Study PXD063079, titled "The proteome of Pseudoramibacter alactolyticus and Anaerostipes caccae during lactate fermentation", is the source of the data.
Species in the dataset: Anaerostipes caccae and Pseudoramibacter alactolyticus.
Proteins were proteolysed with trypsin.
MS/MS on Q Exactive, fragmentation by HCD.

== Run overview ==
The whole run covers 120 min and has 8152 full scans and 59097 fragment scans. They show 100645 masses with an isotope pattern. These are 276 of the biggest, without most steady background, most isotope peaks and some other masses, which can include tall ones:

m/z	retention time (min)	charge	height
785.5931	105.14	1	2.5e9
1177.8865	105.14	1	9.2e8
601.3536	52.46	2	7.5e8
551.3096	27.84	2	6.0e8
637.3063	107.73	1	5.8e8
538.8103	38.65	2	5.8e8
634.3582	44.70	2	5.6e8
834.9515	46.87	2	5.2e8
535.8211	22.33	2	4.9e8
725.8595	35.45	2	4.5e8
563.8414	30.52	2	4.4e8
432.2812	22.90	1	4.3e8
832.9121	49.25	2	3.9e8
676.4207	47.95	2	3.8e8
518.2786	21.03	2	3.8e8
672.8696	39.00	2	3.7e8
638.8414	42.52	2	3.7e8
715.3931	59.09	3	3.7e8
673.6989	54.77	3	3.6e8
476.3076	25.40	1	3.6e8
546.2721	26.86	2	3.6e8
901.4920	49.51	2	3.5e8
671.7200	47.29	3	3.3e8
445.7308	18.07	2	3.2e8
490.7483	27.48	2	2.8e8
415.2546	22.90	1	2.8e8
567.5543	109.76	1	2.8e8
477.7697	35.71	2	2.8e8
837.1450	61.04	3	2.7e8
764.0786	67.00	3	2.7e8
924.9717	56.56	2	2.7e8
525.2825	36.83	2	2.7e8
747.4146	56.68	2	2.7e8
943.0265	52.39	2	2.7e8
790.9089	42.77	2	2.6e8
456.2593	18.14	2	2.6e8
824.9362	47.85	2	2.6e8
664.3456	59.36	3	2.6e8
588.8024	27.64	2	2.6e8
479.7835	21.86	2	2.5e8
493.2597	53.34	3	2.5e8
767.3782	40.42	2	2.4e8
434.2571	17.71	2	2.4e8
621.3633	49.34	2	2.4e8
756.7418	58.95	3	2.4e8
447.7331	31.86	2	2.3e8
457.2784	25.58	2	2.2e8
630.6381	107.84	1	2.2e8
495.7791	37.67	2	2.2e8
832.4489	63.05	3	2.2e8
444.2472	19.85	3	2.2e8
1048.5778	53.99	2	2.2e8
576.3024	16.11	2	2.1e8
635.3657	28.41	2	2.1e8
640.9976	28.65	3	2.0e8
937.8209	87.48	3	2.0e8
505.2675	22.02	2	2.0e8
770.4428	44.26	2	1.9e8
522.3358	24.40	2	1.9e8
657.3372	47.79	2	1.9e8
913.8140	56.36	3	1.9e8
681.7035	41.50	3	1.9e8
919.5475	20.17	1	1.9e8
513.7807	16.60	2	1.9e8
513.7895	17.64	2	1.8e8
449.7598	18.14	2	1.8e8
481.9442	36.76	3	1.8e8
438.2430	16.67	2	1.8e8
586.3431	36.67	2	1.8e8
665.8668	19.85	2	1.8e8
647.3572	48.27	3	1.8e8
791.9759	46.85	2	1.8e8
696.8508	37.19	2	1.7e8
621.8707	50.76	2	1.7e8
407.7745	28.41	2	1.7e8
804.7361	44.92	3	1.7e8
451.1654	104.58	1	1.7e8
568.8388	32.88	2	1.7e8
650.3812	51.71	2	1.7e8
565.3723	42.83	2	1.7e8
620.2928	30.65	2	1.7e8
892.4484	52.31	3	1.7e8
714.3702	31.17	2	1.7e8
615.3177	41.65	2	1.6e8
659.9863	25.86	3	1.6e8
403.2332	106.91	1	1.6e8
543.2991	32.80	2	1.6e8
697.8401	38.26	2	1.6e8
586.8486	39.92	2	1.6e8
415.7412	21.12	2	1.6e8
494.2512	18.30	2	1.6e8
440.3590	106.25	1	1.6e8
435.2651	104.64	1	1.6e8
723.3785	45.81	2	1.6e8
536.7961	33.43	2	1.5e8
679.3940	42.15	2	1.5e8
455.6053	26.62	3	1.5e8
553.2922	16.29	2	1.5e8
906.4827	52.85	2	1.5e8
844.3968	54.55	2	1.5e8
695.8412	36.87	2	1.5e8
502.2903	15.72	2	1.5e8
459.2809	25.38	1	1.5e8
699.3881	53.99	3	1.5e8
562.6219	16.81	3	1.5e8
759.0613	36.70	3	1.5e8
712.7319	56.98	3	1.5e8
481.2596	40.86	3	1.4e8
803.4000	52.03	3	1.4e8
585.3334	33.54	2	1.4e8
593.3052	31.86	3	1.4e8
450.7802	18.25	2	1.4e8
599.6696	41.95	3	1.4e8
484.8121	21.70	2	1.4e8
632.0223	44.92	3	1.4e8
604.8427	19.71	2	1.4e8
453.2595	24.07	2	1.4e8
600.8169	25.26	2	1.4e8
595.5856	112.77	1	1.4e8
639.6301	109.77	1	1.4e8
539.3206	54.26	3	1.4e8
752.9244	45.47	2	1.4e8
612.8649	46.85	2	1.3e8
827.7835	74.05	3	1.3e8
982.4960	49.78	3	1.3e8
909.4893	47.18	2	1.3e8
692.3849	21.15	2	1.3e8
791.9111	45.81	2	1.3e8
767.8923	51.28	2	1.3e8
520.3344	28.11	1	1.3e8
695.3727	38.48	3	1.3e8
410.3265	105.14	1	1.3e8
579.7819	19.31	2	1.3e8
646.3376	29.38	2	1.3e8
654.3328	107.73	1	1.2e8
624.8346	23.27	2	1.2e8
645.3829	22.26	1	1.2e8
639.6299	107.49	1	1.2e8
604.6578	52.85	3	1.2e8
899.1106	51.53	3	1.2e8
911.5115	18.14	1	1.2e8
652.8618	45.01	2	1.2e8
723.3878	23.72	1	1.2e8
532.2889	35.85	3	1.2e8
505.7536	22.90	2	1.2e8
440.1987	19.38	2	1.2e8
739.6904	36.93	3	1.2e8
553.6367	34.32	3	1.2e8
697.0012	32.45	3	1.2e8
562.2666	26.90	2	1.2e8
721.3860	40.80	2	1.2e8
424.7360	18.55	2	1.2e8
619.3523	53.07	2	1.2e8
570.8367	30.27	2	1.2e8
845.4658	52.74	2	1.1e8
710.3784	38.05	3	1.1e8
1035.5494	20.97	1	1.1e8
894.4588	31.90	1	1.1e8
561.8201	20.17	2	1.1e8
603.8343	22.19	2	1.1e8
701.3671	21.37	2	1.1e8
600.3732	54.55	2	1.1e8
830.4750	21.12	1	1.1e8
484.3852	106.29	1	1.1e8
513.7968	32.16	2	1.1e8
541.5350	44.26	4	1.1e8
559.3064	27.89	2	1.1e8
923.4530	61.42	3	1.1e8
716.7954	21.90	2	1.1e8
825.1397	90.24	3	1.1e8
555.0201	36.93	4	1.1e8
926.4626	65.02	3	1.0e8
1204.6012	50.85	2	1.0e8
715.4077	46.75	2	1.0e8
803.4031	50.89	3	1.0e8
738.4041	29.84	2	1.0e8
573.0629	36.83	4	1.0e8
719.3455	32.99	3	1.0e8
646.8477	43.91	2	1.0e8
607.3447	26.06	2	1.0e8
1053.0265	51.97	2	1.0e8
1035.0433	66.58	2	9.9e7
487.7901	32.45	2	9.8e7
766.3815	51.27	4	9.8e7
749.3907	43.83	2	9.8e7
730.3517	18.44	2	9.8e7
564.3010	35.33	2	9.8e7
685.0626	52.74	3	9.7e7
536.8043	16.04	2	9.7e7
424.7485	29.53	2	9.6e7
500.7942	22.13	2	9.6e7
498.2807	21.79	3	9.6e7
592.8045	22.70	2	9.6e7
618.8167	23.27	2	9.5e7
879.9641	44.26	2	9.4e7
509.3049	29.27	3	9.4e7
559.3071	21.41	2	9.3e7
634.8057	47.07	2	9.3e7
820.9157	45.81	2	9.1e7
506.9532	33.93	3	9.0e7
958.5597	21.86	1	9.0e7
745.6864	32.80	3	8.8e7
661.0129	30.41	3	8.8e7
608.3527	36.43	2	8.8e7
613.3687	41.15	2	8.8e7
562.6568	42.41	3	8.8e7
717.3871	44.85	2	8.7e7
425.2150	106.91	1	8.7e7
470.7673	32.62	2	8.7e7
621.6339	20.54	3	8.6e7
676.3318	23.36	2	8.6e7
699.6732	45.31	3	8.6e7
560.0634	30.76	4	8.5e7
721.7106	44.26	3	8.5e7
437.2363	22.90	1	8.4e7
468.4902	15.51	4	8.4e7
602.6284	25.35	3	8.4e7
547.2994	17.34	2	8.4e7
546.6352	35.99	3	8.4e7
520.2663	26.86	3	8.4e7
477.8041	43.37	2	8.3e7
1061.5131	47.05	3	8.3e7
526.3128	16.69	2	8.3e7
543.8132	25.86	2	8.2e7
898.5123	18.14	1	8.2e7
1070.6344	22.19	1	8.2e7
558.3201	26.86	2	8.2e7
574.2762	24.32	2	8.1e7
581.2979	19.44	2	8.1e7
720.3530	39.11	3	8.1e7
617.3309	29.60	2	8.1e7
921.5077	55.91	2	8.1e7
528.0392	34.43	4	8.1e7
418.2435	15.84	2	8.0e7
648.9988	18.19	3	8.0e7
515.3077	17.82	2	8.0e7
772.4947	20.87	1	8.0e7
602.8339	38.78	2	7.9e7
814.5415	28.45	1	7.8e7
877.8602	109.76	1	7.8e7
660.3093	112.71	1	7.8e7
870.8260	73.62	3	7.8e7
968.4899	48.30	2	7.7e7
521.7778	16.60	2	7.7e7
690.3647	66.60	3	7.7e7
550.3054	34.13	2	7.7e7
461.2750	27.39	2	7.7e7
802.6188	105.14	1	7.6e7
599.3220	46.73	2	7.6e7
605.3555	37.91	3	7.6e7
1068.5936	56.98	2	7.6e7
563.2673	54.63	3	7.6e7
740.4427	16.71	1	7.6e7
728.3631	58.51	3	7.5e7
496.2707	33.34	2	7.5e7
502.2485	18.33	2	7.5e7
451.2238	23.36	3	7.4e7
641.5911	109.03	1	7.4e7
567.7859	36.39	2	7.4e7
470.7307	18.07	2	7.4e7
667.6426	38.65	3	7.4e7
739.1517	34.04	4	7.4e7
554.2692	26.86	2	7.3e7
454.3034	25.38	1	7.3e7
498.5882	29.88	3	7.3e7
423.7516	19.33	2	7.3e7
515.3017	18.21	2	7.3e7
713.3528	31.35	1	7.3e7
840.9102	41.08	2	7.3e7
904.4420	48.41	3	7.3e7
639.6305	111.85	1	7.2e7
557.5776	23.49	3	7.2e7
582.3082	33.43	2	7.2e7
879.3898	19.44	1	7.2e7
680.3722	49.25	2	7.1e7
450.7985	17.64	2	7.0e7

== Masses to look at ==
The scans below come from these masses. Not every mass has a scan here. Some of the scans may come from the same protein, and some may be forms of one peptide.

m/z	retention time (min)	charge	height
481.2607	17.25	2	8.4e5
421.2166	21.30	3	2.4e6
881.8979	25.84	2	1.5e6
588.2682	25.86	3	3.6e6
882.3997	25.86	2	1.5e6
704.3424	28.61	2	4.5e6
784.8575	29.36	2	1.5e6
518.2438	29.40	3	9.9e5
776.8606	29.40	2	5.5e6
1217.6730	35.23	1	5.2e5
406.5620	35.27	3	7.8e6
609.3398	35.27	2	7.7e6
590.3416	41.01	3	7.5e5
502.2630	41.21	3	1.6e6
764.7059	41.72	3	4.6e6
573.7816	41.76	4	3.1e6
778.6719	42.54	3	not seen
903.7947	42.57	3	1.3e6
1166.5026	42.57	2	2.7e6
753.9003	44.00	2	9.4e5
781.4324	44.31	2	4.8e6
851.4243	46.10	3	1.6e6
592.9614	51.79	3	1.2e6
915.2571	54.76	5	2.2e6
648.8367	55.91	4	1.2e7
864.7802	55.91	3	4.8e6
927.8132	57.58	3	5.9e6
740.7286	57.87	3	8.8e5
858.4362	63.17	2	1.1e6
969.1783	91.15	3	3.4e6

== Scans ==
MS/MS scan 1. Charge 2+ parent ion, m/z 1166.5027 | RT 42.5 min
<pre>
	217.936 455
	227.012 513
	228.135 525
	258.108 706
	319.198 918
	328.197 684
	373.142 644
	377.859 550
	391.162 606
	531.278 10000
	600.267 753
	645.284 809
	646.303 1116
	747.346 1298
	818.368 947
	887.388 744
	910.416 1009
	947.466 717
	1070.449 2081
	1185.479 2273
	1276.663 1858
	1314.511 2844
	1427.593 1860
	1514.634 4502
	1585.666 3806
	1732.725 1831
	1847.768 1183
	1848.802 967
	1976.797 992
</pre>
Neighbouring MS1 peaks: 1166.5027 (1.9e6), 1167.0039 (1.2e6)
Explained peaks: 319.198: y_3, 531.278: y_5, 646.303: y_6, 910.416: y_8, 1070.449: y_9, 1185.479: y_10, 1314.511: y_11, 1427.593: y_12, 1514.634: y_13, 1732.725: y_15, 1847.768: y_16, 1976.797: y_17, 228.135: b_3, 600.267: b_7, 747.346: b_8, 818.368: b_9, 1585.666: b_15, 887.388: b_10-H2O, 258.108: int GAE
Best match: GAVGAEDFASLEDC[+57.0215]YTDPDTAK (secure, 99%)

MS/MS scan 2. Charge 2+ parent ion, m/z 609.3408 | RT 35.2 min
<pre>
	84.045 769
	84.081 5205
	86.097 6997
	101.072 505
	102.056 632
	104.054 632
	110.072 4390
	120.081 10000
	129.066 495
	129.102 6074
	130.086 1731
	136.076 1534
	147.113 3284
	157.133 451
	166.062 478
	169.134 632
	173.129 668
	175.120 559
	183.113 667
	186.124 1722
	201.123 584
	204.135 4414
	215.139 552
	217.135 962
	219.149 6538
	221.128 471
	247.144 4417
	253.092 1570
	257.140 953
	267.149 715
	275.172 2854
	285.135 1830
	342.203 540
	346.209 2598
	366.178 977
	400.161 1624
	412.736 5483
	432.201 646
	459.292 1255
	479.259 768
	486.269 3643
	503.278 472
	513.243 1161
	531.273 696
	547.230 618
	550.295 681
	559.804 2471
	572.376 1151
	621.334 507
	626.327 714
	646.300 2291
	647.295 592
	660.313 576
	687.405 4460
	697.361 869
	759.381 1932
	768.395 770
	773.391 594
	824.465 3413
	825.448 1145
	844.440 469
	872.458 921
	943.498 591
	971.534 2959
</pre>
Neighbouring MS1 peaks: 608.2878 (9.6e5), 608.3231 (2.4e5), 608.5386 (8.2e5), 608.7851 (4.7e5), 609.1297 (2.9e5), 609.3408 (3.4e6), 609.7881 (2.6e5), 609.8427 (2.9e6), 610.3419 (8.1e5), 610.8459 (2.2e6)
Explained peaks: 147.113: y_1, 204.135: y_2, 275.172: y_3, 346.209: y_4, 459.292: y_5, 572.376: y_6, 687.405: y_7, 824.465: y_8, 412.736: y_8^2, 971.534: y_9, 486.269: y_9^2, 559.804: y_10^2, 247.144: b_2, 531.273: b_4, 646.300: b_5, 759.381: b_6, 943.498: b_8, 129.102: y_1-H2O, 130.086: y_1-NH3, 186.124: y_2-H2O, 219.149: a_2, 503.278: a_4, 101.072: int AG-CO, 129.066: int AG, 253.092: int HD, 257.140: int FH-CO, 285.135: int FH, 342.203: int DII, 366.178: int HDI, 400.161: int FHD, 432.201: int FFH, 479.259: int HDII, 513.243: int FHDI, 547.230: int FFHD, 84.081: K-NH3 immonium, 86.097: L/I immonium, 110.072: H immonium, 120.081: F immonium
Best match: VFFHDIIAAGK (secure, 99%)

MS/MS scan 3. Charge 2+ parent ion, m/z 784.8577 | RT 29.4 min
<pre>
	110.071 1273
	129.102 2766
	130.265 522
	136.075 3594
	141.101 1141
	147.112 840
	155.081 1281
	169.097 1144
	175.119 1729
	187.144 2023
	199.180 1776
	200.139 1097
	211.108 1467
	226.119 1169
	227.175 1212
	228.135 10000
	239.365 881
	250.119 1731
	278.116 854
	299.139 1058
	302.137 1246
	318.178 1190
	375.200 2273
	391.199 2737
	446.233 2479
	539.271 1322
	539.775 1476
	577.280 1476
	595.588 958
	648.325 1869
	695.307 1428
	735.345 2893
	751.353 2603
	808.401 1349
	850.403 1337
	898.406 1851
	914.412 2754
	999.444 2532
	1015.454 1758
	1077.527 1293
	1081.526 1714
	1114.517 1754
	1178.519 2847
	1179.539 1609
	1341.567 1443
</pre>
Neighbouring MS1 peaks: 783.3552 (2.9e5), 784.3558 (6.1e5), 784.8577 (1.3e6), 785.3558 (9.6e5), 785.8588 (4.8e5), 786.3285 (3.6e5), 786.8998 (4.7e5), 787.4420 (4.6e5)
Explained peaks: 147.112: y_1, 318.178: y_3, 375.200: y_4, 446.233: y_5, 914.412: y_9, 1015.454: y_10, 1178.519: y_11, 228.135: b_2, 391.199: b_3, 129.102: y_1-H2O, 850.403: y_9-CH4SO, 1114.517: y_11-CH4SO, 211.108: b_2-NH3, 200.139: a_2, 250.119: int NY-CO, 278.116: int NY, 136.075: Y immonium
Best match: INYYTYSAM[+15.9949]AGGNK (secure, 99%)

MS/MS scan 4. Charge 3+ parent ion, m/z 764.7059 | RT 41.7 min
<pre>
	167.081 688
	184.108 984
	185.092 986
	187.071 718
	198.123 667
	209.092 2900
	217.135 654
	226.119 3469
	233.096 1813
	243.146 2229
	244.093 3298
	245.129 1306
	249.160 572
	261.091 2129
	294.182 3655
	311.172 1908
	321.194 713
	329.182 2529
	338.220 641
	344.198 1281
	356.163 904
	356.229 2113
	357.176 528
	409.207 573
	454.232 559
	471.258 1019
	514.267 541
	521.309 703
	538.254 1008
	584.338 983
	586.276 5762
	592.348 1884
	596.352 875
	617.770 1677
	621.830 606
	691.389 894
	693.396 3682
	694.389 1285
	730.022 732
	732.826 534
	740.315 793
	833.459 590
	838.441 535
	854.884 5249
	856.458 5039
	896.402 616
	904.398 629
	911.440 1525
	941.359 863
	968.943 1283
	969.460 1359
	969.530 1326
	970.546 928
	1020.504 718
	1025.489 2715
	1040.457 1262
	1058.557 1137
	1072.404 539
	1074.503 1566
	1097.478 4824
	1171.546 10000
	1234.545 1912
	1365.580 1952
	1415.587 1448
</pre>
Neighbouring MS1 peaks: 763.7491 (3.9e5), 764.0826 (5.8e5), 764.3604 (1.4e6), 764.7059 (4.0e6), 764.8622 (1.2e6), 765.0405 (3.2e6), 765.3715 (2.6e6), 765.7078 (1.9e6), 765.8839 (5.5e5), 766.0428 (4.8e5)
Explained peaks: 294.182: y_2, 409.207: y_3, 538.254: y_4, 740.315: y_6, 896.402: y_8, 1040.457: y_10, 1097.478: y_11, 1234.545: y_12, 617.770: y_12^2, 1365.580: y_13, 732.826: y_14^2, 854.884: y_16^2, 911.440: y_17^2, 968.943: y_18^2, 1025.489: y_19^2, 243.146: b_2, 356.229: b_3, 471.258: b_4, 584.338: b_5, 1058.557: b_9, 226.119: b_2-NH3, 338.220: b_3-H2O, 454.232: b_4-NH3, 344.198: int PFV
Best match: NKIDIPFVMHGGSGVSDEDFK (secure, 99%)

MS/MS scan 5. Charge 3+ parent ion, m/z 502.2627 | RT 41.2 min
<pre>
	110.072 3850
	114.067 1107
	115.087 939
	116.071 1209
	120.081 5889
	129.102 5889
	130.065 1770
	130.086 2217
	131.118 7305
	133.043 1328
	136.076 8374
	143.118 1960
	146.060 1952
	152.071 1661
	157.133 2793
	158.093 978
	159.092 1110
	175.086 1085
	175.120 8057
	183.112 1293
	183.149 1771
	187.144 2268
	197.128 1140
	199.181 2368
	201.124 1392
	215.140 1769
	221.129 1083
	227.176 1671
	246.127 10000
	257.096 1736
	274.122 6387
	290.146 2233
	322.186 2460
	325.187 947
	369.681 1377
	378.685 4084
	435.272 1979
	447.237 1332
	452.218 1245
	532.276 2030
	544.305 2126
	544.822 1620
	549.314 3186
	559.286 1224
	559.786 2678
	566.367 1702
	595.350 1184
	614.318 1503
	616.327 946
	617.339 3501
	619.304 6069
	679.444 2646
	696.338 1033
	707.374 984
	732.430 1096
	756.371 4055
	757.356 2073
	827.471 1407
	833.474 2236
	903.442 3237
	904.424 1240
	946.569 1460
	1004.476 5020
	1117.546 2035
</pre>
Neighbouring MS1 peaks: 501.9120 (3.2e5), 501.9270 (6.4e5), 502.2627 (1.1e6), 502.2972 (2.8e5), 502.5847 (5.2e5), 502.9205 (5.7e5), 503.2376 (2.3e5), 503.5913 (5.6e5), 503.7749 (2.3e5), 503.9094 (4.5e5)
Explained peaks: 175.120: y_1, 290.146: y_2, 532.276: y_4, 619.304: y_5, 756.371: y_6, 378.685: y_6^2, 903.442: y_7, 452.218: y_7^2, 1004.476: y_8, 1117.546: y_9, 559.286: y_9^2, 274.122: b_2, 158.093: y_1-NH3, 369.681: y_6-H2O^2, 246.127: a_2, 183.112: int SL-H2O, 187.144: int IT-CO, 197.128: int IT-H2O, 199.181: int II-CO, 201.124: int SL, 215.140: int IT, 227.176: int II, 110.072: H immonium, 120.081: F immonium, 133.043: C(cam) immonium, 559.786: y_9^2 isotope
Best match: LC[+57.0215]IITFHSLEDR selected as M+1 (secure, 99%)

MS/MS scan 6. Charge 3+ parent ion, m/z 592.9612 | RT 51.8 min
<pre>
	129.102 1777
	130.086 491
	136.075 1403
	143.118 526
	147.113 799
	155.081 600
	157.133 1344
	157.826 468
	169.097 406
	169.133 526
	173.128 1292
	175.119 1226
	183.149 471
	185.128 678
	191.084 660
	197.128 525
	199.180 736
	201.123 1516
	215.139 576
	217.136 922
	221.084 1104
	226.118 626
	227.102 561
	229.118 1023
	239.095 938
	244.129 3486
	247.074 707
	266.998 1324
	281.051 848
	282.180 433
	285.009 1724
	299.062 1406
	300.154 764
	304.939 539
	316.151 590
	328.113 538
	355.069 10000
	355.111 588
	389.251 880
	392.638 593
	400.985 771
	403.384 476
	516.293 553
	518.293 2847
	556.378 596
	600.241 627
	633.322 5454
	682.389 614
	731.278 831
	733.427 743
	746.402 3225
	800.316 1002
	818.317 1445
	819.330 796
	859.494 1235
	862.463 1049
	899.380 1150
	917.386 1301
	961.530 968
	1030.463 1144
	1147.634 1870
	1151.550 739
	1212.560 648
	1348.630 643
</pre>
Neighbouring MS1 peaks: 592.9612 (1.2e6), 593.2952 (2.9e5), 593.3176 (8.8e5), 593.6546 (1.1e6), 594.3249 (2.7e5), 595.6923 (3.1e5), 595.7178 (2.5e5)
Explained peaks: 175.119: y_1, 389.251: y_3, 518.293: y_4, 633.322: y_5, 746.402: y_6, 859.494: y_7, 247.074: b_2, 731.278: b_6, 818.317: b_7, 917.386: b_8, 1030.463: b_9, 899.380: b_8-H2O
Best match: MDFEHASVLLDETIR selected as M+1 (secure, 99%)

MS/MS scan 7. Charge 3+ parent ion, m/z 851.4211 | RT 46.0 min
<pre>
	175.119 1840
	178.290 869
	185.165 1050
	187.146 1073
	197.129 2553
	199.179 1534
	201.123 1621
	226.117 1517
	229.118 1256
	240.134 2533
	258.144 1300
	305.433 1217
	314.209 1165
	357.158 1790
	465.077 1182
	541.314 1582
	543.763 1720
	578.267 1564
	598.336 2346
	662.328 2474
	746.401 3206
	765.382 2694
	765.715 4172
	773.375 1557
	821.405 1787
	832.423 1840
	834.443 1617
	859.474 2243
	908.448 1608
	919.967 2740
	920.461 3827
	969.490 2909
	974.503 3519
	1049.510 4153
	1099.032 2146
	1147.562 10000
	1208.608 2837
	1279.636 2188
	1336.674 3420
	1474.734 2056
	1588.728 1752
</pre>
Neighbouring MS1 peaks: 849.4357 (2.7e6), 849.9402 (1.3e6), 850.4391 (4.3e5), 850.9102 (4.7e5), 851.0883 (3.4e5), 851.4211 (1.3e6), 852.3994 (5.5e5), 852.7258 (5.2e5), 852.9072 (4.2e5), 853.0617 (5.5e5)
Explained peaks: 175.119: y_1, 746.401: y_6, 859.474: y_7, 974.503: y_8, 1208.608: y_10, 1279.636: y_11, 1336.674: y_12, 1588.728: y_14, 919.967: y_16^2, 969.490: y_17^2, 1049.510: y_18^2, 1099.032: y_19^2, 1147.562: y_20^2, 765.382: y_20^3, 258.144: b_3, 240.134: b_3-H2O, 832.423: b_8-H2O, 197.129: int VP, 201.123: int LD-CO, 229.118: int LD, 357.158: int PVC[+57.0215], 765.715: y_20^3 isotope, 920.461: y_16^2 isotope
Best match: ASVPVC[+57.0215]VHLDHGASFDLC[+57.0215]VQAIR selected as M+1 (secure, 99%)

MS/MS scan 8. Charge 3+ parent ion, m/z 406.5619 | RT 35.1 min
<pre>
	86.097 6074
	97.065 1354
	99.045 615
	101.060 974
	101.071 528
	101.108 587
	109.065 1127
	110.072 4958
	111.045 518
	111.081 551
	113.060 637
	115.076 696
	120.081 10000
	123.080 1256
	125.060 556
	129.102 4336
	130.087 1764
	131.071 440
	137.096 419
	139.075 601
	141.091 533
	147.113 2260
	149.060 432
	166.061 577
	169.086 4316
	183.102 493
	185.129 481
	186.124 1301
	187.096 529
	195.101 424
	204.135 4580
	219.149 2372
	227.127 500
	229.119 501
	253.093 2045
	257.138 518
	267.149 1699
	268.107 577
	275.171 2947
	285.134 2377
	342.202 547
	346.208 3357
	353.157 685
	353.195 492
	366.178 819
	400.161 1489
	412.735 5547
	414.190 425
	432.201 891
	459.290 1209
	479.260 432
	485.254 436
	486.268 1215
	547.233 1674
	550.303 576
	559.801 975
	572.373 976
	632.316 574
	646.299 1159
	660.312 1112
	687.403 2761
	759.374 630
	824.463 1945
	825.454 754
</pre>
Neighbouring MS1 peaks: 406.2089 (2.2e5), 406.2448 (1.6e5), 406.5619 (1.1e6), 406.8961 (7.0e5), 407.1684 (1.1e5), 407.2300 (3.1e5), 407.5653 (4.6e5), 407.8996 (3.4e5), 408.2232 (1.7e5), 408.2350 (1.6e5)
Same neutral mass as scan 2, at another charge and at about the same time. Recurring here: scan 2's y_4, y_5, y_6, y_7, y_8, y_8^2, y_9^2 and y_10^2.
Explained peaks: 147.113: y_1, 204.135: y_2, 275.171: y_3, 346.208: y_4, 459.290: y_5, 572.373: y_6, 687.403: y_7, 824.463: y_8, 412.735: y_8^2, 486.268: y_9^2, 559.801: y_10^2, 646.299: b_5, 129.102: y_1-H2O, 130.087: y_1-NH3, 186.124: y_2-H2O, 219.149: a_2, 185.129: int IA, 229.119: int DI, 253.093: int HD, 257.138: int FH-CO, 285.134: int FH, 342.202: int DII, 366.178: int HDI, 400.161: int FHD, 432.201: int FFH, 479.260: int HDII, 547.233: int FFHD, 86.097: L/I immonium, 101.108: K immonium, 110.072: H immonium, 120.081: F immonium
Best match: VFFHDIIAAGK (secure, 99%)

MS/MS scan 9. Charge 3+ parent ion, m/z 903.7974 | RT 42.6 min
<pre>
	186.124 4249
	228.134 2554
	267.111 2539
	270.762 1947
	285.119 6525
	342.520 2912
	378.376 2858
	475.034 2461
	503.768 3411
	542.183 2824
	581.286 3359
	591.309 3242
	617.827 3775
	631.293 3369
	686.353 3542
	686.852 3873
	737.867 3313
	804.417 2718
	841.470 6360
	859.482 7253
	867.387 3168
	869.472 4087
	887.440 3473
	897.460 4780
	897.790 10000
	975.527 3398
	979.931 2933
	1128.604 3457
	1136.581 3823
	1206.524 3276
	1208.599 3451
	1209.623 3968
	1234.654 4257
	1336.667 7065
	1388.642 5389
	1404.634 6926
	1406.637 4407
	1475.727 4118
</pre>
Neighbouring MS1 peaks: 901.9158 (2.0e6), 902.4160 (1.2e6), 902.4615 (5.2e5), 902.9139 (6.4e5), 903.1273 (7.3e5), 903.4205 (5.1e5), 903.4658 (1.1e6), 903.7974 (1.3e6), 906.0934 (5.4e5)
Explained peaks: 859.482: y_7, 1208.599: y_10, 1336.667: y_12, 869.472: b_8, 503.768: b_9^2, 1234.654: b_11, 617.827: b_11^2, 686.353: b_12^2, 841.470: a_8, 897.460: p-NH3^3, 686.852: b_12^2 isotope, 897.790: p-NH3^3 isotope
Best match: RASVPVC[+57.0215]VHLDHGASFDLC[+57.0215]VQAIR selected as M+2 (probable, 90%)

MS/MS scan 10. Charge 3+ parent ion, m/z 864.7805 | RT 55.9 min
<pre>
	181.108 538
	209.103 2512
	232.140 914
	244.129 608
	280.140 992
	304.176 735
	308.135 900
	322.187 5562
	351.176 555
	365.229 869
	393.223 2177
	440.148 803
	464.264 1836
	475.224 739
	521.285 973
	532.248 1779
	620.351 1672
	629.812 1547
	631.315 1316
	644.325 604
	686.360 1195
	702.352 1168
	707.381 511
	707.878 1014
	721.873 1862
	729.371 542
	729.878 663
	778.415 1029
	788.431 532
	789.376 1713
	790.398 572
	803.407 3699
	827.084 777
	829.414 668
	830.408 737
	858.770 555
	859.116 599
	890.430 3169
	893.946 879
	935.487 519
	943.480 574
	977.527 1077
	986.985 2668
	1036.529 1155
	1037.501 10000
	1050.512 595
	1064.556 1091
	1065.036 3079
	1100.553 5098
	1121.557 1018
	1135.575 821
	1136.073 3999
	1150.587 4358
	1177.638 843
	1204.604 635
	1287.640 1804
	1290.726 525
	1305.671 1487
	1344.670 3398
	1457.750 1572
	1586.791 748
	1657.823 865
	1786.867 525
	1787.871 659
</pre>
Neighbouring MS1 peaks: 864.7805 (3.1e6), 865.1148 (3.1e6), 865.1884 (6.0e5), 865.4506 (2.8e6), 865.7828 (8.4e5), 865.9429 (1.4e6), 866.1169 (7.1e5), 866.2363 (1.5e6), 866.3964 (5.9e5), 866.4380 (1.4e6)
Explained peaks: 232.140: y_2, 475.224: y_5, 532.248: y_6, 631.315: y_7, 702.352: y_8, 789.376: y_9, 890.430: y_10, 1037.501: y_11, 1150.587: y_12, 1287.640: y_13, 644.325: y_13^2, 1344.670: y_14, 1457.750: y_15, 729.371: y_15^2, 1586.791: y_16, 1657.823: y_17, 829.414: y_17^2, 1786.867: y_18, 893.946: y_18^2, 943.480: y_19^2, 986.985: y_20^2, 1036.529: y_21^2, 1065.036: y_22^2, 1100.553: y_23^2, 1136.073: y_24^2, 1204.604: y_25^2, 803.407: y_25^3, 827.084: y_26^3, 322.187: b_3, 393.223: b_4, 464.264: b_5, 521.285: b_6, 620.351: b_7, 707.381: b_8, 935.487: b_10, 1135.575: b_12, 1305.671: b_14, 721.873: b_15^2, 778.415: b_16^2, 304.176: b_3-H2O, 788.431: b_9-H2O, 365.229: a_4, 858.770: p-H2O^3, 859.116: p-NH3^3, 181.108: int AH-CO, 209.103: int AH, 244.129: int GVS, 280.140: int AHA, 351.176: int AHAA, 729.878: y_15^2 isotope, 1787.871: y_18 isotope
Best match: IAHAAGVSVEAELGHIFTSAVGGGEGR (secure, 99%)
Probably mixed in: M[+15.9949]EYILSPSILSADFK (2+), giving 440.148: b_3, 977.527: y_9, 1050.512: b_9, 1064.556: y_10, 1177.638: y_11, 1290.726: y_12

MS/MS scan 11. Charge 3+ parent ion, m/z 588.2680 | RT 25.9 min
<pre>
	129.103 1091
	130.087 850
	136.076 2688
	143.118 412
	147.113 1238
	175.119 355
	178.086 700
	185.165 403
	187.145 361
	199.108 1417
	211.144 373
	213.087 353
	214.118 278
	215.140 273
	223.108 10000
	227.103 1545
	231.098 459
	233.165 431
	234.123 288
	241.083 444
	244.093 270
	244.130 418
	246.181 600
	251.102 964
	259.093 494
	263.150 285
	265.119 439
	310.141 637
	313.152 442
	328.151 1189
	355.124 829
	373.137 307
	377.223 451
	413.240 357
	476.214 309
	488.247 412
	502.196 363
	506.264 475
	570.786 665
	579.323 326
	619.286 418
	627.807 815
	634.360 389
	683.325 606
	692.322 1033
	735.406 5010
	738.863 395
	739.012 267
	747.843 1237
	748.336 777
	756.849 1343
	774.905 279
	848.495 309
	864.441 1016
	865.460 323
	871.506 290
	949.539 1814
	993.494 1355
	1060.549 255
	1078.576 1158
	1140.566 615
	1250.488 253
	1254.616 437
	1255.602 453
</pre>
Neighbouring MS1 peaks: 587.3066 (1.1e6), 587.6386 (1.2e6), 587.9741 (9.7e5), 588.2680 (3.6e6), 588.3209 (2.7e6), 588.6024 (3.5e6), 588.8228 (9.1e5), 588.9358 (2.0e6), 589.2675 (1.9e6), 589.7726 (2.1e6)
Explained peaks: 147.113: y_1, 246.181: y_2, 377.223: y_3, 506.264: y_4, 634.360: y_5, 735.406: y_6, 864.441: y_7, 993.494: y_8, 1140.566: y_9, 570.786: y_9^2, 1254.616: y_10, 627.807: y_10^2, 692.322: y_11^2, 756.849: y_12^2, 251.102: b_2, 129.103: y_1-H2O, 130.087: y_1-NH3, 488.247: y_4-H2O, 619.286: y_10-NH3^2, 683.325: y_11-H2O^2, 747.843: y_12-H2O^2, 748.336: y_12-NH3^2, 223.108: a_2, 213.087: int ET-H2O, 231.098: int ET, 241.083: int EE-H2O, 244.093: int EN, 259.093: int EE, 355.124: int EEN-H2O, 373.137: int EEN, 136.076: Y immonium
Best match: SYEENFEETKEMVK (secure, 99%)

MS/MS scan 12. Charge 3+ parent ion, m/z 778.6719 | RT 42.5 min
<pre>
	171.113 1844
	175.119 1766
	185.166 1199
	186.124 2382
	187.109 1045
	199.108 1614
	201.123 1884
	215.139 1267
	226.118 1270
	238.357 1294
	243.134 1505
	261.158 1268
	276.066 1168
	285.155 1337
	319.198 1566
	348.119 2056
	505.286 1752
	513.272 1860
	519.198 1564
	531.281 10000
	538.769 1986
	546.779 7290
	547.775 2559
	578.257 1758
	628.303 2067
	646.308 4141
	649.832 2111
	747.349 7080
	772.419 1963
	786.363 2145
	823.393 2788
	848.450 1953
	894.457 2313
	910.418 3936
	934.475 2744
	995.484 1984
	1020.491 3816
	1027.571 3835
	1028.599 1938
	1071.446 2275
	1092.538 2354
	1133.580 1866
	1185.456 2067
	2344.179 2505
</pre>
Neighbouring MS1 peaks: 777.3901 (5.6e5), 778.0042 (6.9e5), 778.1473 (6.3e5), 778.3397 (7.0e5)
Explained peaks: 319.198: y_3, 531.281: y_5, 646.308: y_6, 747.349: y_7, 910.418: y_8, 1185.456: y_10, 285.155: b_4, 201.123: y_2-NH3, 513.272: y_5-H2O, 628.303: y_6-H2O
Best match: GAVGAEDFASLEDC[+57.0215]YTDPDTAK selected as M+2 (probable, 90%)

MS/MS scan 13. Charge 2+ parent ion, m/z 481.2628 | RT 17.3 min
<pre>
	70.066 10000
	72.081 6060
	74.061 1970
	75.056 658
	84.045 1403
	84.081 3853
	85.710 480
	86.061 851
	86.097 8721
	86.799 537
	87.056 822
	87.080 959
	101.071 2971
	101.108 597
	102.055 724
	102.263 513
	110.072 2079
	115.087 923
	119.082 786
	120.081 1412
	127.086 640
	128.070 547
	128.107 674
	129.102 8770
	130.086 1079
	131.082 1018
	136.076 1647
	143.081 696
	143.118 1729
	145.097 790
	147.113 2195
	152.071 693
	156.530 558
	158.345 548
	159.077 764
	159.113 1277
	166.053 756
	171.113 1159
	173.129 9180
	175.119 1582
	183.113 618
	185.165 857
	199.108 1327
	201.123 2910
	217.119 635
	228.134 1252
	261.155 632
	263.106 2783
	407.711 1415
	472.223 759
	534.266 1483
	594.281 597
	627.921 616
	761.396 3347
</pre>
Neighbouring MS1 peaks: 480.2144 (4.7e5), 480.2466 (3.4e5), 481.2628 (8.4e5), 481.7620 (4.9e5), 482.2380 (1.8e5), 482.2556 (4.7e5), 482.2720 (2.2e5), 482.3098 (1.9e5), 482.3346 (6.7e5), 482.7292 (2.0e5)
Explained peaks: 147.113: y_1, 261.155: y_2, 534.266: y_4, 761.396: y_6, 201.123: b_2, 129.102: y_1-H2O, 130.086: y_1-NH3, 183.113: b_2-H2O, 74.061: a_1, 173.129: a_2, 72.081: V immonium, 84.045: Q-NH3 immonium, 84.081: K-NH3 immonium, 86.097: L/I immonium, 87.056: N immonium, 101.071: Q immonium, 101.108: K immonium
Best match: TVVQC[+57.0215]LNK (favoured, 65%)

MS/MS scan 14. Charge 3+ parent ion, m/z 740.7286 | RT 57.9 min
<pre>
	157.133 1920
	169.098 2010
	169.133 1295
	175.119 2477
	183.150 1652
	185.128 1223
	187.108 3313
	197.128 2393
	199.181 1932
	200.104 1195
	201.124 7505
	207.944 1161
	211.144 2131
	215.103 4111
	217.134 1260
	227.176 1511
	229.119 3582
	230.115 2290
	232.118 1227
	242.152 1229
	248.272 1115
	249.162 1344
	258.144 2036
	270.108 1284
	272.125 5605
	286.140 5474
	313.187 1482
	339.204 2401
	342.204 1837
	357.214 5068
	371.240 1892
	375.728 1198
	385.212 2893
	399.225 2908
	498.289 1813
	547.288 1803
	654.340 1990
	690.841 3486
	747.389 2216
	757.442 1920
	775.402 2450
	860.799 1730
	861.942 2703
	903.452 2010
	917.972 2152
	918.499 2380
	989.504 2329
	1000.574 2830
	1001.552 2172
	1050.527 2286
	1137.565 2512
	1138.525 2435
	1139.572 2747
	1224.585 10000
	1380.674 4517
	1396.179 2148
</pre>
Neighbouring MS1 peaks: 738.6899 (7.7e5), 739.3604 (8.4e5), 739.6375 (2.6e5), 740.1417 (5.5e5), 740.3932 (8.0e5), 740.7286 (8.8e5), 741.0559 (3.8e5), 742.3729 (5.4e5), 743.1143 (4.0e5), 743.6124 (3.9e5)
Explained peaks: 175.119: y_1, 547.288: y_4, 775.402: y_6, 903.452: y_7, 1050.527: y_8, 1137.565: y_9, 1224.585: y_10, 1380.674: y_12, 690.841: y_12^2, 747.389: y_13^2, 917.972: y_16^2, 215.103: b_2, 272.125: b_3, 385.212: b_4, 498.289: b_5, 187.108: a_2, 357.214: a_4, 286.140: int DGI, 342.204: int LLD, 399.225: int DGIL
Best match: VDGILLDLGVSSFQLDEKDR selected as M+1 (secure, 99%)

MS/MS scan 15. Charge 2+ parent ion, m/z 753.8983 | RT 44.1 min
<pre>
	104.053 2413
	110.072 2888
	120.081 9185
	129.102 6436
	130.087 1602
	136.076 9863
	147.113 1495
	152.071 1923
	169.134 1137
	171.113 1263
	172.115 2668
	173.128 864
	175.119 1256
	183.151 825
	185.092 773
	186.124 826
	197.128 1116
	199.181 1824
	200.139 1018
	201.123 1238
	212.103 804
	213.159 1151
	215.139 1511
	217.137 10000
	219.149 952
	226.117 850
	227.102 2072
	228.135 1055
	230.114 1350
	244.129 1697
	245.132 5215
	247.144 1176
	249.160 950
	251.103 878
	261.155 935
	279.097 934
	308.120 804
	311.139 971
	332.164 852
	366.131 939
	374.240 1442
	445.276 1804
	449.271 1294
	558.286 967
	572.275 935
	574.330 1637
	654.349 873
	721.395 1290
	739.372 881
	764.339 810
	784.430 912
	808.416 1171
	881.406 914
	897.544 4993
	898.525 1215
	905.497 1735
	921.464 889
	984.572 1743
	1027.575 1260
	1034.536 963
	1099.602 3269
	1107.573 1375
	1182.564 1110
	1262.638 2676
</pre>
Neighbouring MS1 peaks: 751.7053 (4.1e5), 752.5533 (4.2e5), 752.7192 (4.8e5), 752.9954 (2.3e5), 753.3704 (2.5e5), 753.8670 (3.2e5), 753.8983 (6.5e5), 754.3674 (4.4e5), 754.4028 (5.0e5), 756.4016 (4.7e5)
Explained peaks: 147.113: y_1, 374.240: y_4, 445.276: y_5, 897.544: y_9, 449.271: y_9^2, 984.572: y_10, 1099.602: y_11, 245.132: b_2, 129.102: y_1-H2O, 130.087: y_1-NH3, 217.137: a_2, 228.135: int GAV, 366.131: int YDS, 104.053: M immonium, 136.076: Y immonium
Best match: MLYDSPELIAGAVK (secure, 99%)

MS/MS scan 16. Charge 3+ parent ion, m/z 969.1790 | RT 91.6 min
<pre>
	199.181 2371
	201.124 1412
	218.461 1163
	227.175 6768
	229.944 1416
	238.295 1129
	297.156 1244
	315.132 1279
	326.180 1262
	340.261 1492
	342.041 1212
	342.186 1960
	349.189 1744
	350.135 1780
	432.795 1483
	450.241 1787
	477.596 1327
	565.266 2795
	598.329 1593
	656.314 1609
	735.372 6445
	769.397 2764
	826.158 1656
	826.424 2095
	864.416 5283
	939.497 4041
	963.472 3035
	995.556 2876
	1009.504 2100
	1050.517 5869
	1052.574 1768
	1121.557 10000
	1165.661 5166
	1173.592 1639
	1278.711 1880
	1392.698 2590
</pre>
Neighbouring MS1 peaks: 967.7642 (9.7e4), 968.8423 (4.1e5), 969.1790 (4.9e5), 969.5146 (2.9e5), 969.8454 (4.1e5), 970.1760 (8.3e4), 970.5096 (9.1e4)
Explained peaks: no assignments
Best match: not identified

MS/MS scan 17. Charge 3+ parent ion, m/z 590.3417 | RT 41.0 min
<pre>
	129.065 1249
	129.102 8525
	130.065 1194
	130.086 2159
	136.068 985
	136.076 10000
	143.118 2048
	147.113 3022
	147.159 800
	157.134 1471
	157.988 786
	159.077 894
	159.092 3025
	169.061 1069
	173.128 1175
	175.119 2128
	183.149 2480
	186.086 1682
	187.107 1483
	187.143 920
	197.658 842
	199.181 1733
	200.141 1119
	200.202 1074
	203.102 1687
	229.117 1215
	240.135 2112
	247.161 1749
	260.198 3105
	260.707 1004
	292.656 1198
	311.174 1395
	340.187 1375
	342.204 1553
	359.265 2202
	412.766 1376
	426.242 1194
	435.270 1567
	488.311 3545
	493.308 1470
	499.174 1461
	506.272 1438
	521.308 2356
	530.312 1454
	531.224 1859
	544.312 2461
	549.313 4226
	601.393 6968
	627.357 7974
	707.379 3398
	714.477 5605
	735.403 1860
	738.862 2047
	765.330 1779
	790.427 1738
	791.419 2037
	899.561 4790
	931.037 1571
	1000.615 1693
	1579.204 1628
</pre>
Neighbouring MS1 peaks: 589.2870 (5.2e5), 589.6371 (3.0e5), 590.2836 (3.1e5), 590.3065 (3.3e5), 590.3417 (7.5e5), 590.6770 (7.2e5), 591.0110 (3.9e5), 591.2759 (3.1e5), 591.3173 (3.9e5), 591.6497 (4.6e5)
Explained peaks: 147.113: y_1, 260.198: y_2, 359.265: y_3, 488.311: y_4, 601.393: y_5, 714.477: y_6, 899.561: y_8, 1000.615: y_9, 426.242: b_4, 129.102: y_1-H2O, 130.086: y_1-NH3, 412.766: y_7-H2O^2, 240.135: b_2-H2O, 311.174: b_3-H2O, 521.308: b_5-H2O, 340.187: int PIE, 342.204: int IEV
Best match: EKAPIETTGQLIEVIK (secure, 99%)
Probably mixed in: LC[+57.0215]EQYAVLYPQLNR (3+), giving 175.119: y_1, 531.224: b_4, 627.357: y_5, 765.330: b_6, 790.427: y_6

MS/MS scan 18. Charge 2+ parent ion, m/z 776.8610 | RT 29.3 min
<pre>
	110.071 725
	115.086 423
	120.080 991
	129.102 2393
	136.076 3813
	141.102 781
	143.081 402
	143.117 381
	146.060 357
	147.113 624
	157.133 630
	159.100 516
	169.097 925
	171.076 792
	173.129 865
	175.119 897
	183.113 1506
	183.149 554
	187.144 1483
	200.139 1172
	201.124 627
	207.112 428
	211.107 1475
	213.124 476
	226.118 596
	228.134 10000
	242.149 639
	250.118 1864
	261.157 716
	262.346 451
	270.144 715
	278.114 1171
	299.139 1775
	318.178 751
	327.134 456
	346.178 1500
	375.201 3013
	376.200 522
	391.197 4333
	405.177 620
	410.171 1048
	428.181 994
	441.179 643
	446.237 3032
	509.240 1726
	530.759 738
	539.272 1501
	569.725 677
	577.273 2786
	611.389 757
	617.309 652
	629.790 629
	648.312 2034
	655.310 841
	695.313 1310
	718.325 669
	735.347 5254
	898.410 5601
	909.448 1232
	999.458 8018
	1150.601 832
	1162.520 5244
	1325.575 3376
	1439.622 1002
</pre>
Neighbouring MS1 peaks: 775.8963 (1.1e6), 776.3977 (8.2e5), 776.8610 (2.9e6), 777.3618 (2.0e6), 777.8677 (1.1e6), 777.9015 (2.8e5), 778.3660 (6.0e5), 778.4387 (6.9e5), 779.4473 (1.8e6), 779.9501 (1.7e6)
Relative to scan 3, the neutral mass is about 15.99 Da lighter. The peaks in common include scan 3's b_2, b_3, y_1, y_3, y_4 and y_5. Shifted by that mass: scan 3's y_9 to 898.410, y_10 to 999.458, y_11 to 1162.520.
Explained peaks: 147.113: y_1, 261.157: y_2, 318.178: y_3, 375.201: y_4, 446.237: y_5, 577.273: y_6, 648.312: y_7, 735.347: y_8, 898.410: y_9, 999.458: y_10, 1162.520: y_11, 1325.575: y_12, 1439.622: y_13, 228.134: b_2, 391.197: b_3, 655.310: b_5, 129.102: y_1-H2O, 718.325: y_8-NH3, 211.107: b_2-NH3, 200.139: a_2, 250.118: int NY-CO, 278.114: int NY, 299.139: int YY-CO, 327.134: int YY, 410.171: int YYT-H2O, 428.181: int YYT, 441.179: int NYY, 136.076: Y immonium
Best match: INYYTYSAMAGGNK (secure, 99%)

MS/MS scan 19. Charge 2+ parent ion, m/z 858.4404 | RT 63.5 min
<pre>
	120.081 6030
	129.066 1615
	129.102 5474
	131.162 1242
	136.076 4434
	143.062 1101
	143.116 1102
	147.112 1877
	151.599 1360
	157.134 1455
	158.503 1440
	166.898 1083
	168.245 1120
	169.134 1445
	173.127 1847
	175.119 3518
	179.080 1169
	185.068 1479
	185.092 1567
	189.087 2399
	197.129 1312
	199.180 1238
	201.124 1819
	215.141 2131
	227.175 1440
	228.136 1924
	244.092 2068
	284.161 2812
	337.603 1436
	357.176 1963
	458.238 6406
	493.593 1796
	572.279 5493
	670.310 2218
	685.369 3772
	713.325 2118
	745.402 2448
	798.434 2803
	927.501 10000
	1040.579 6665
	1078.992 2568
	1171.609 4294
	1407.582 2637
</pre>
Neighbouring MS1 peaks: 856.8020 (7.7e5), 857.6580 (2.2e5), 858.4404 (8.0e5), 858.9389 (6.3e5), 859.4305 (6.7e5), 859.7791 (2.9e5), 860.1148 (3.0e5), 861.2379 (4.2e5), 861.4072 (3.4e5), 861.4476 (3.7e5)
Explained peaks: 175.119: y_1, 458.238: y_4, 572.279: y_5, 685.369: y_6, 798.434: y_7, 927.501: y_8, 1040.579: y_9, 1171.609: y_10, 189.087: b_2, 284.161: b_3-H2O, 173.127: int SL-CO, 199.180: int LL-CO, 201.124: int SL, 227.175: int LL, 228.136: int LN, 244.092: int DQ, 357.176: int LDQ
Best match: TSLDQMIELLNPEGR (secure, 99%)

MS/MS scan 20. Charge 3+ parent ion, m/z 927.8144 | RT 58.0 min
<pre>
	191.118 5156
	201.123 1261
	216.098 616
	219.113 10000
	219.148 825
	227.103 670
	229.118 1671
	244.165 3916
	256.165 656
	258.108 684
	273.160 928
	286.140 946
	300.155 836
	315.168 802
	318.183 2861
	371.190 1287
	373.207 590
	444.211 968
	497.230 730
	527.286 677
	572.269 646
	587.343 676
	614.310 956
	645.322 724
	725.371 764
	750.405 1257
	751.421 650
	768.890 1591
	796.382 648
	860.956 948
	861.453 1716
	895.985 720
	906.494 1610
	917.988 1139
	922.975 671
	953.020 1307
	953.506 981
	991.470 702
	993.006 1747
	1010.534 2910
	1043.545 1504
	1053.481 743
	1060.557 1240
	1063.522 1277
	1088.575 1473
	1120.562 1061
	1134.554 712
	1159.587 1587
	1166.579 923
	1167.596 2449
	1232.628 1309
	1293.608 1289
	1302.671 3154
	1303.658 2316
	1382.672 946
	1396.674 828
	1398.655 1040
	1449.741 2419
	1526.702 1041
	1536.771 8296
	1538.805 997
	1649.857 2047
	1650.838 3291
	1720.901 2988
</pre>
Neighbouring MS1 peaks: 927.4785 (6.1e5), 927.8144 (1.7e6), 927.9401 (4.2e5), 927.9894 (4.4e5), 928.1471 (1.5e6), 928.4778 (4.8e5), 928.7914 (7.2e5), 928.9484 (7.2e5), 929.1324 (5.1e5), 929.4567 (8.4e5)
Explained peaks: 244.165: y_2, 373.207: y_3, 587.343: y_5, 750.405: y_6, 906.494: y_8, 1043.545: y_9, 1302.671: y_12, 1449.741: y_13, 725.371: y_13^2, 1536.771: y_14, 768.890: y_14^2, 1649.857: y_15, 1720.901: y_16, 860.956: y_16^2, 953.020: y_18^2, 1010.534: y_19^2, 1088.575: y_21^2, 1167.596: y_23^2, 219.113: b_2, 318.183: b_3, 229.118: y_4-NH3^2, 191.118: a_2, 201.123: int IS, 216.098: int GTG, 227.103: int EP, 256.165: int ALA, 286.140: int VEG, 300.155: int DAL, 315.168: int GTGV, 371.190: int DALA, 861.453: y_16^2 isotope
Best match: AFVEGTGVDALAISFGTTHGVYLTEPK selected as M+1 (secure, 99%)

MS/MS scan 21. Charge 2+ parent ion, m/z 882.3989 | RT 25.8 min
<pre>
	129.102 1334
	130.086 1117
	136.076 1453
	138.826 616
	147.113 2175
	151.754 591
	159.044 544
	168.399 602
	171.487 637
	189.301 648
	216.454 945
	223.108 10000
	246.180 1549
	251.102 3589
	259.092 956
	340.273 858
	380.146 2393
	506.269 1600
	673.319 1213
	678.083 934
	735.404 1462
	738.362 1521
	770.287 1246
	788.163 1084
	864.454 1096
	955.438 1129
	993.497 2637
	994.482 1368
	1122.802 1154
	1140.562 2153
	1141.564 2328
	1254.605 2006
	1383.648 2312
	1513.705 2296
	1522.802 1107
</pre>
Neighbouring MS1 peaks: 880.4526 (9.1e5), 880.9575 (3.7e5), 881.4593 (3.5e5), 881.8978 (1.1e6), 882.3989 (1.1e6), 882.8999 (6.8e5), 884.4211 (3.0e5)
Explained peaks: 147.113: y_1, 246.180: y_2, 506.269: y_4, 735.404: y_6, 864.454: y_7, 993.497: y_8, 1140.562: y_9, 1254.605: y_10, 1383.648: y_11, 251.102: b_2, 380.146: b_3, 770.287: b_6, 129.102: y_1-H2O, 130.086: y_1-NH3, 223.108: a_2, 259.092: int EE, 136.076: Y immonium, 1141.564: y_9 isotope
Best match: SYEENFEETKEMVK selected as M+1 (secure, 99%)

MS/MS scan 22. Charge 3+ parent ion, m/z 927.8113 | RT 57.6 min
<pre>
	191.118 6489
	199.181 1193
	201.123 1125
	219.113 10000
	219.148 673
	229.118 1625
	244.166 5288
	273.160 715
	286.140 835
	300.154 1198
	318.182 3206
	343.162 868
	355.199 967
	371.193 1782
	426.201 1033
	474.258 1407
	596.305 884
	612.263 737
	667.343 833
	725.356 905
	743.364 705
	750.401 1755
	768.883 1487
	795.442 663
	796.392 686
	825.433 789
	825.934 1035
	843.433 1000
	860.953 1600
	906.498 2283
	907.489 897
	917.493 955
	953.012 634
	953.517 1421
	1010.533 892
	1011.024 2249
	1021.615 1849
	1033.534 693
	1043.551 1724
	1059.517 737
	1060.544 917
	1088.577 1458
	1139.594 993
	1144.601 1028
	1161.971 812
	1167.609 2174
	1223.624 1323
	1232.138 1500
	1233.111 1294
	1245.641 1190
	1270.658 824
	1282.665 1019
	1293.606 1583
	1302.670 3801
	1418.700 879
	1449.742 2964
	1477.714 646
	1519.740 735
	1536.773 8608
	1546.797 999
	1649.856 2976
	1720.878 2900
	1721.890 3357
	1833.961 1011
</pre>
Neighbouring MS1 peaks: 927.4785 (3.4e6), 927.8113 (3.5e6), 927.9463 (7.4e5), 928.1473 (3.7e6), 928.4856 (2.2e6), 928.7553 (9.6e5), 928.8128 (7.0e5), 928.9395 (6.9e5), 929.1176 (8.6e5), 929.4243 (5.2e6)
Explained peaks: 244.166: y_2, 474.258: y_4, 750.401: y_6, 906.498: y_8, 1043.551: y_9, 1144.601: y_10, 1245.641: y_11, 1302.670: y_12, 1449.742: y_13, 1536.773: y_14, 768.883: y_14^2, 1649.856: y_15, 825.433: y_15^2, 1720.878: y_16, 860.953: y_16^2, 1833.961: y_17, 917.493: y_17^2, 953.012: y_18^2, 1010.533: y_19^2, 1088.577: y_21^2, 1167.609: y_23^2, 1232.138: y_24^2, 219.113: b_2, 318.182: b_3, 1060.544: b_11, 355.199: y_3-H2O, 229.118: y_4-NH3^2, 1519.740: y_14-NH3, 1223.624: y_24-NH3^2, 743.364: b_8-H2O, 191.118: a_2, 201.123: int IS, 286.140: int VEG, 300.154: int DAL, 343.162: int GVDA, 371.193: int DALA, 825.934: y_15^2 isotope, 953.517: y_18^2 isotope, 1721.890: y_16 isotope
Best match: AFVEGTGVDALAISFGTTHGVYLTEPK selected as M+1 (secure, 99%)

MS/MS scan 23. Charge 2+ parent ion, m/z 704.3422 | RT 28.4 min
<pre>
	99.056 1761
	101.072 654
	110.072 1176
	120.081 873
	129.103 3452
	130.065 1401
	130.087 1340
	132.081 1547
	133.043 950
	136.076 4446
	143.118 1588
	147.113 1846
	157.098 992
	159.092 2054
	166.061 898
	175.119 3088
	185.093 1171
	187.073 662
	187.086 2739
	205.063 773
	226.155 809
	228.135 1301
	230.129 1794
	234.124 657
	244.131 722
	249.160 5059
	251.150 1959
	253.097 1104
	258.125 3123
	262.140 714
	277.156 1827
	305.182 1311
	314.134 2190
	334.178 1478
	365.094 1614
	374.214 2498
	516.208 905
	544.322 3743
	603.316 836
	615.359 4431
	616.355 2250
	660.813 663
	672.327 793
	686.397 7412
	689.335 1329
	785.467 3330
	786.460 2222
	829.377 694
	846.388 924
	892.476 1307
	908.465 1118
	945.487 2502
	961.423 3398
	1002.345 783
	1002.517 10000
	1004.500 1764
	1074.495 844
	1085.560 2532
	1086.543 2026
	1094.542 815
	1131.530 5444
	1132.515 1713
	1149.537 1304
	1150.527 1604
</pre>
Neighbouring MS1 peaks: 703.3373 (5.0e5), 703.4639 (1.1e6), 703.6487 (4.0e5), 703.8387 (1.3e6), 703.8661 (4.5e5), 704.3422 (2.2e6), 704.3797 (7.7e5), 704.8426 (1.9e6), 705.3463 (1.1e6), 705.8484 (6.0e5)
Explained peaks: 175.119: y_1, 603.316: y_5, 846.388: y_7, 961.423: y_8, 1074.495: y_9, 1131.530: y_10, 277.156: b_2, 334.178: b_3, 829.377: y_7-NH3, 672.327: b_6-H2O, 249.160: a_2, 101.072: Q immonium, 136.076: Y immonium
Best match: YIGIDQDEDAIR (probable, 95%)
Probably mixed in: AWM[+15.9949]GC[+57.0215]VAAGIAQR (2+), giving 258.125: b_2, 374.214: y_3, 544.322: y_5, 615.359: y_6, 686.397: y_7, 785.467: y_8, 1002.517: y_10

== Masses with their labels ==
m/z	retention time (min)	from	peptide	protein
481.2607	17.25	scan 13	TVVQC[+57.0215]LNK (uncertain)	Tyrosine specific protein phosphatases domain-containing protein (B0M958), if the peptide is right
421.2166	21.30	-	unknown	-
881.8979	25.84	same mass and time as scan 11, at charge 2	SYEENFEETKEMVK	Ketose-bisphosphate aldolase (B0MGG1)
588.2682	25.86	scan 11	SYEENFEETKEMVK	Ketose-bisphosphate aldolase (B0MGG1)
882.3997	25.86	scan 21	SYEENFEETKEMVK selected as M+1	Ketose-bisphosphate aldolase (B0MGG1)
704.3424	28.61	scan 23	YIGIDQDEDAIR	rsmH
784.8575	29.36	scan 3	INYYTYSAM[+15.9949]AGGNK	Ketose-bisphosphate aldolase (B0MGG1)
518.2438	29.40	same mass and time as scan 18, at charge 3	INYYTYSAMAGGNK	Ketose-bisphosphate aldolase (B0MGG1)
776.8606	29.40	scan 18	INYYTYSAMAGGNK	Ketose-bisphosphate aldolase (B0MGG1)
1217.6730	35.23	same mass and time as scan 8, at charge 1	VFFHDIIAAGK	Ketose-bisphosphate aldolase (B0MGG1)
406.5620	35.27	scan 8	VFFHDIIAAGK	Ketose-bisphosphate aldolase (B0MGG1)
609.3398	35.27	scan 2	VFFHDIIAAGK	Ketose-bisphosphate aldolase (B0MGG1)
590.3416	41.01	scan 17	EKAPIETTGQLIEVIK	rsmH
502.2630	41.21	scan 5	LC[+57.0215]IITFHSLEDR selected as M+1	rsmH
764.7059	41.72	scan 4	NKIDIPFVMHGGSGVSDEDFK	Ketose-bisphosphate aldolase (B0MGG1)
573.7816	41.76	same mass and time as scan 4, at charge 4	NKIDIPFVMHGGSGVSDEDFK	Ketose-bisphosphate aldolase (B0MGG1)
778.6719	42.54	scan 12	GAVGAEDFASLEDC[+57.0215]YTDPDTAK selected as M+2	Ketose-bisphosphate aldolase (B0MGG1)
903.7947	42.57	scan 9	RASVPVC[+57.0215]VHLDHGASFDLC[+57.0215]VQAIR selected as M+2	Ketose-bisphosphate aldolase (B0MGG1)
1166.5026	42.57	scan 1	GAVGAEDFASLEDC[+57.0215]YTDPDTAK	Ketose-bisphosphate aldolase (B0MGG1)
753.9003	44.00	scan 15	MLYDSPELIAGAVK	Tyrosine specific protein phosphatases domain-containing protein (B0M958)
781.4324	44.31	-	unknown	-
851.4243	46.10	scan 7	ASVPVC[+57.0215]VHLDHGASFDLC[+57.0215]VQAIR selected as M+1	Ketose-bisphosphate aldolase (B0MGG1)
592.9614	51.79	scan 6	MDFEHASVLLDETIR selected as M+1	rsmH
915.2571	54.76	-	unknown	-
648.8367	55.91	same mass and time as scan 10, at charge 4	IAHAAGVSVEAELGHIFTSAVGGGEGR	Ketose-bisphosphate aldolase (B0MGG1)
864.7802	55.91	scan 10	IAHAAGVSVEAELGHIFTSAVGGGEGR	Ketose-bisphosphate aldolase (B0MGG1)
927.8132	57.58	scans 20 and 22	AFVEGTGVDALAISFGTTHGVYLTEPK selected as M+1	Ketose-bisphosphate aldolase (B0MGG1)
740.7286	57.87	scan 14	VDGILLDLGVSSFQLDEKDR selected as M+1	rsmH
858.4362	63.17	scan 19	TSLDQMIELLNPEGR	rsmH
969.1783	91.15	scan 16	unknown	-

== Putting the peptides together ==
- Scans 1, 2, 3, 4, 7, 8, 9, 10, 11, 12, 18, 20, 21 and 22: 9 peptides of Ketose-bisphosphate aldolase (ANACAC_02672, B0MGG1, Anaerostipes caccae). These scans cover residues 71-94, 108-197, 208-228, 238-251 and 264-274 of its 294 residues.
- Scans 5, 6, 14, 17, 19 and 23: 6 peptides of Ribosomal RNA small subunit methyltransferase H (rsmH, B0M968, Anaerostipes caccae). These scans cover residues 1-15, 49-60, 95-114, 173-188 and 223-249 of its 311 residues.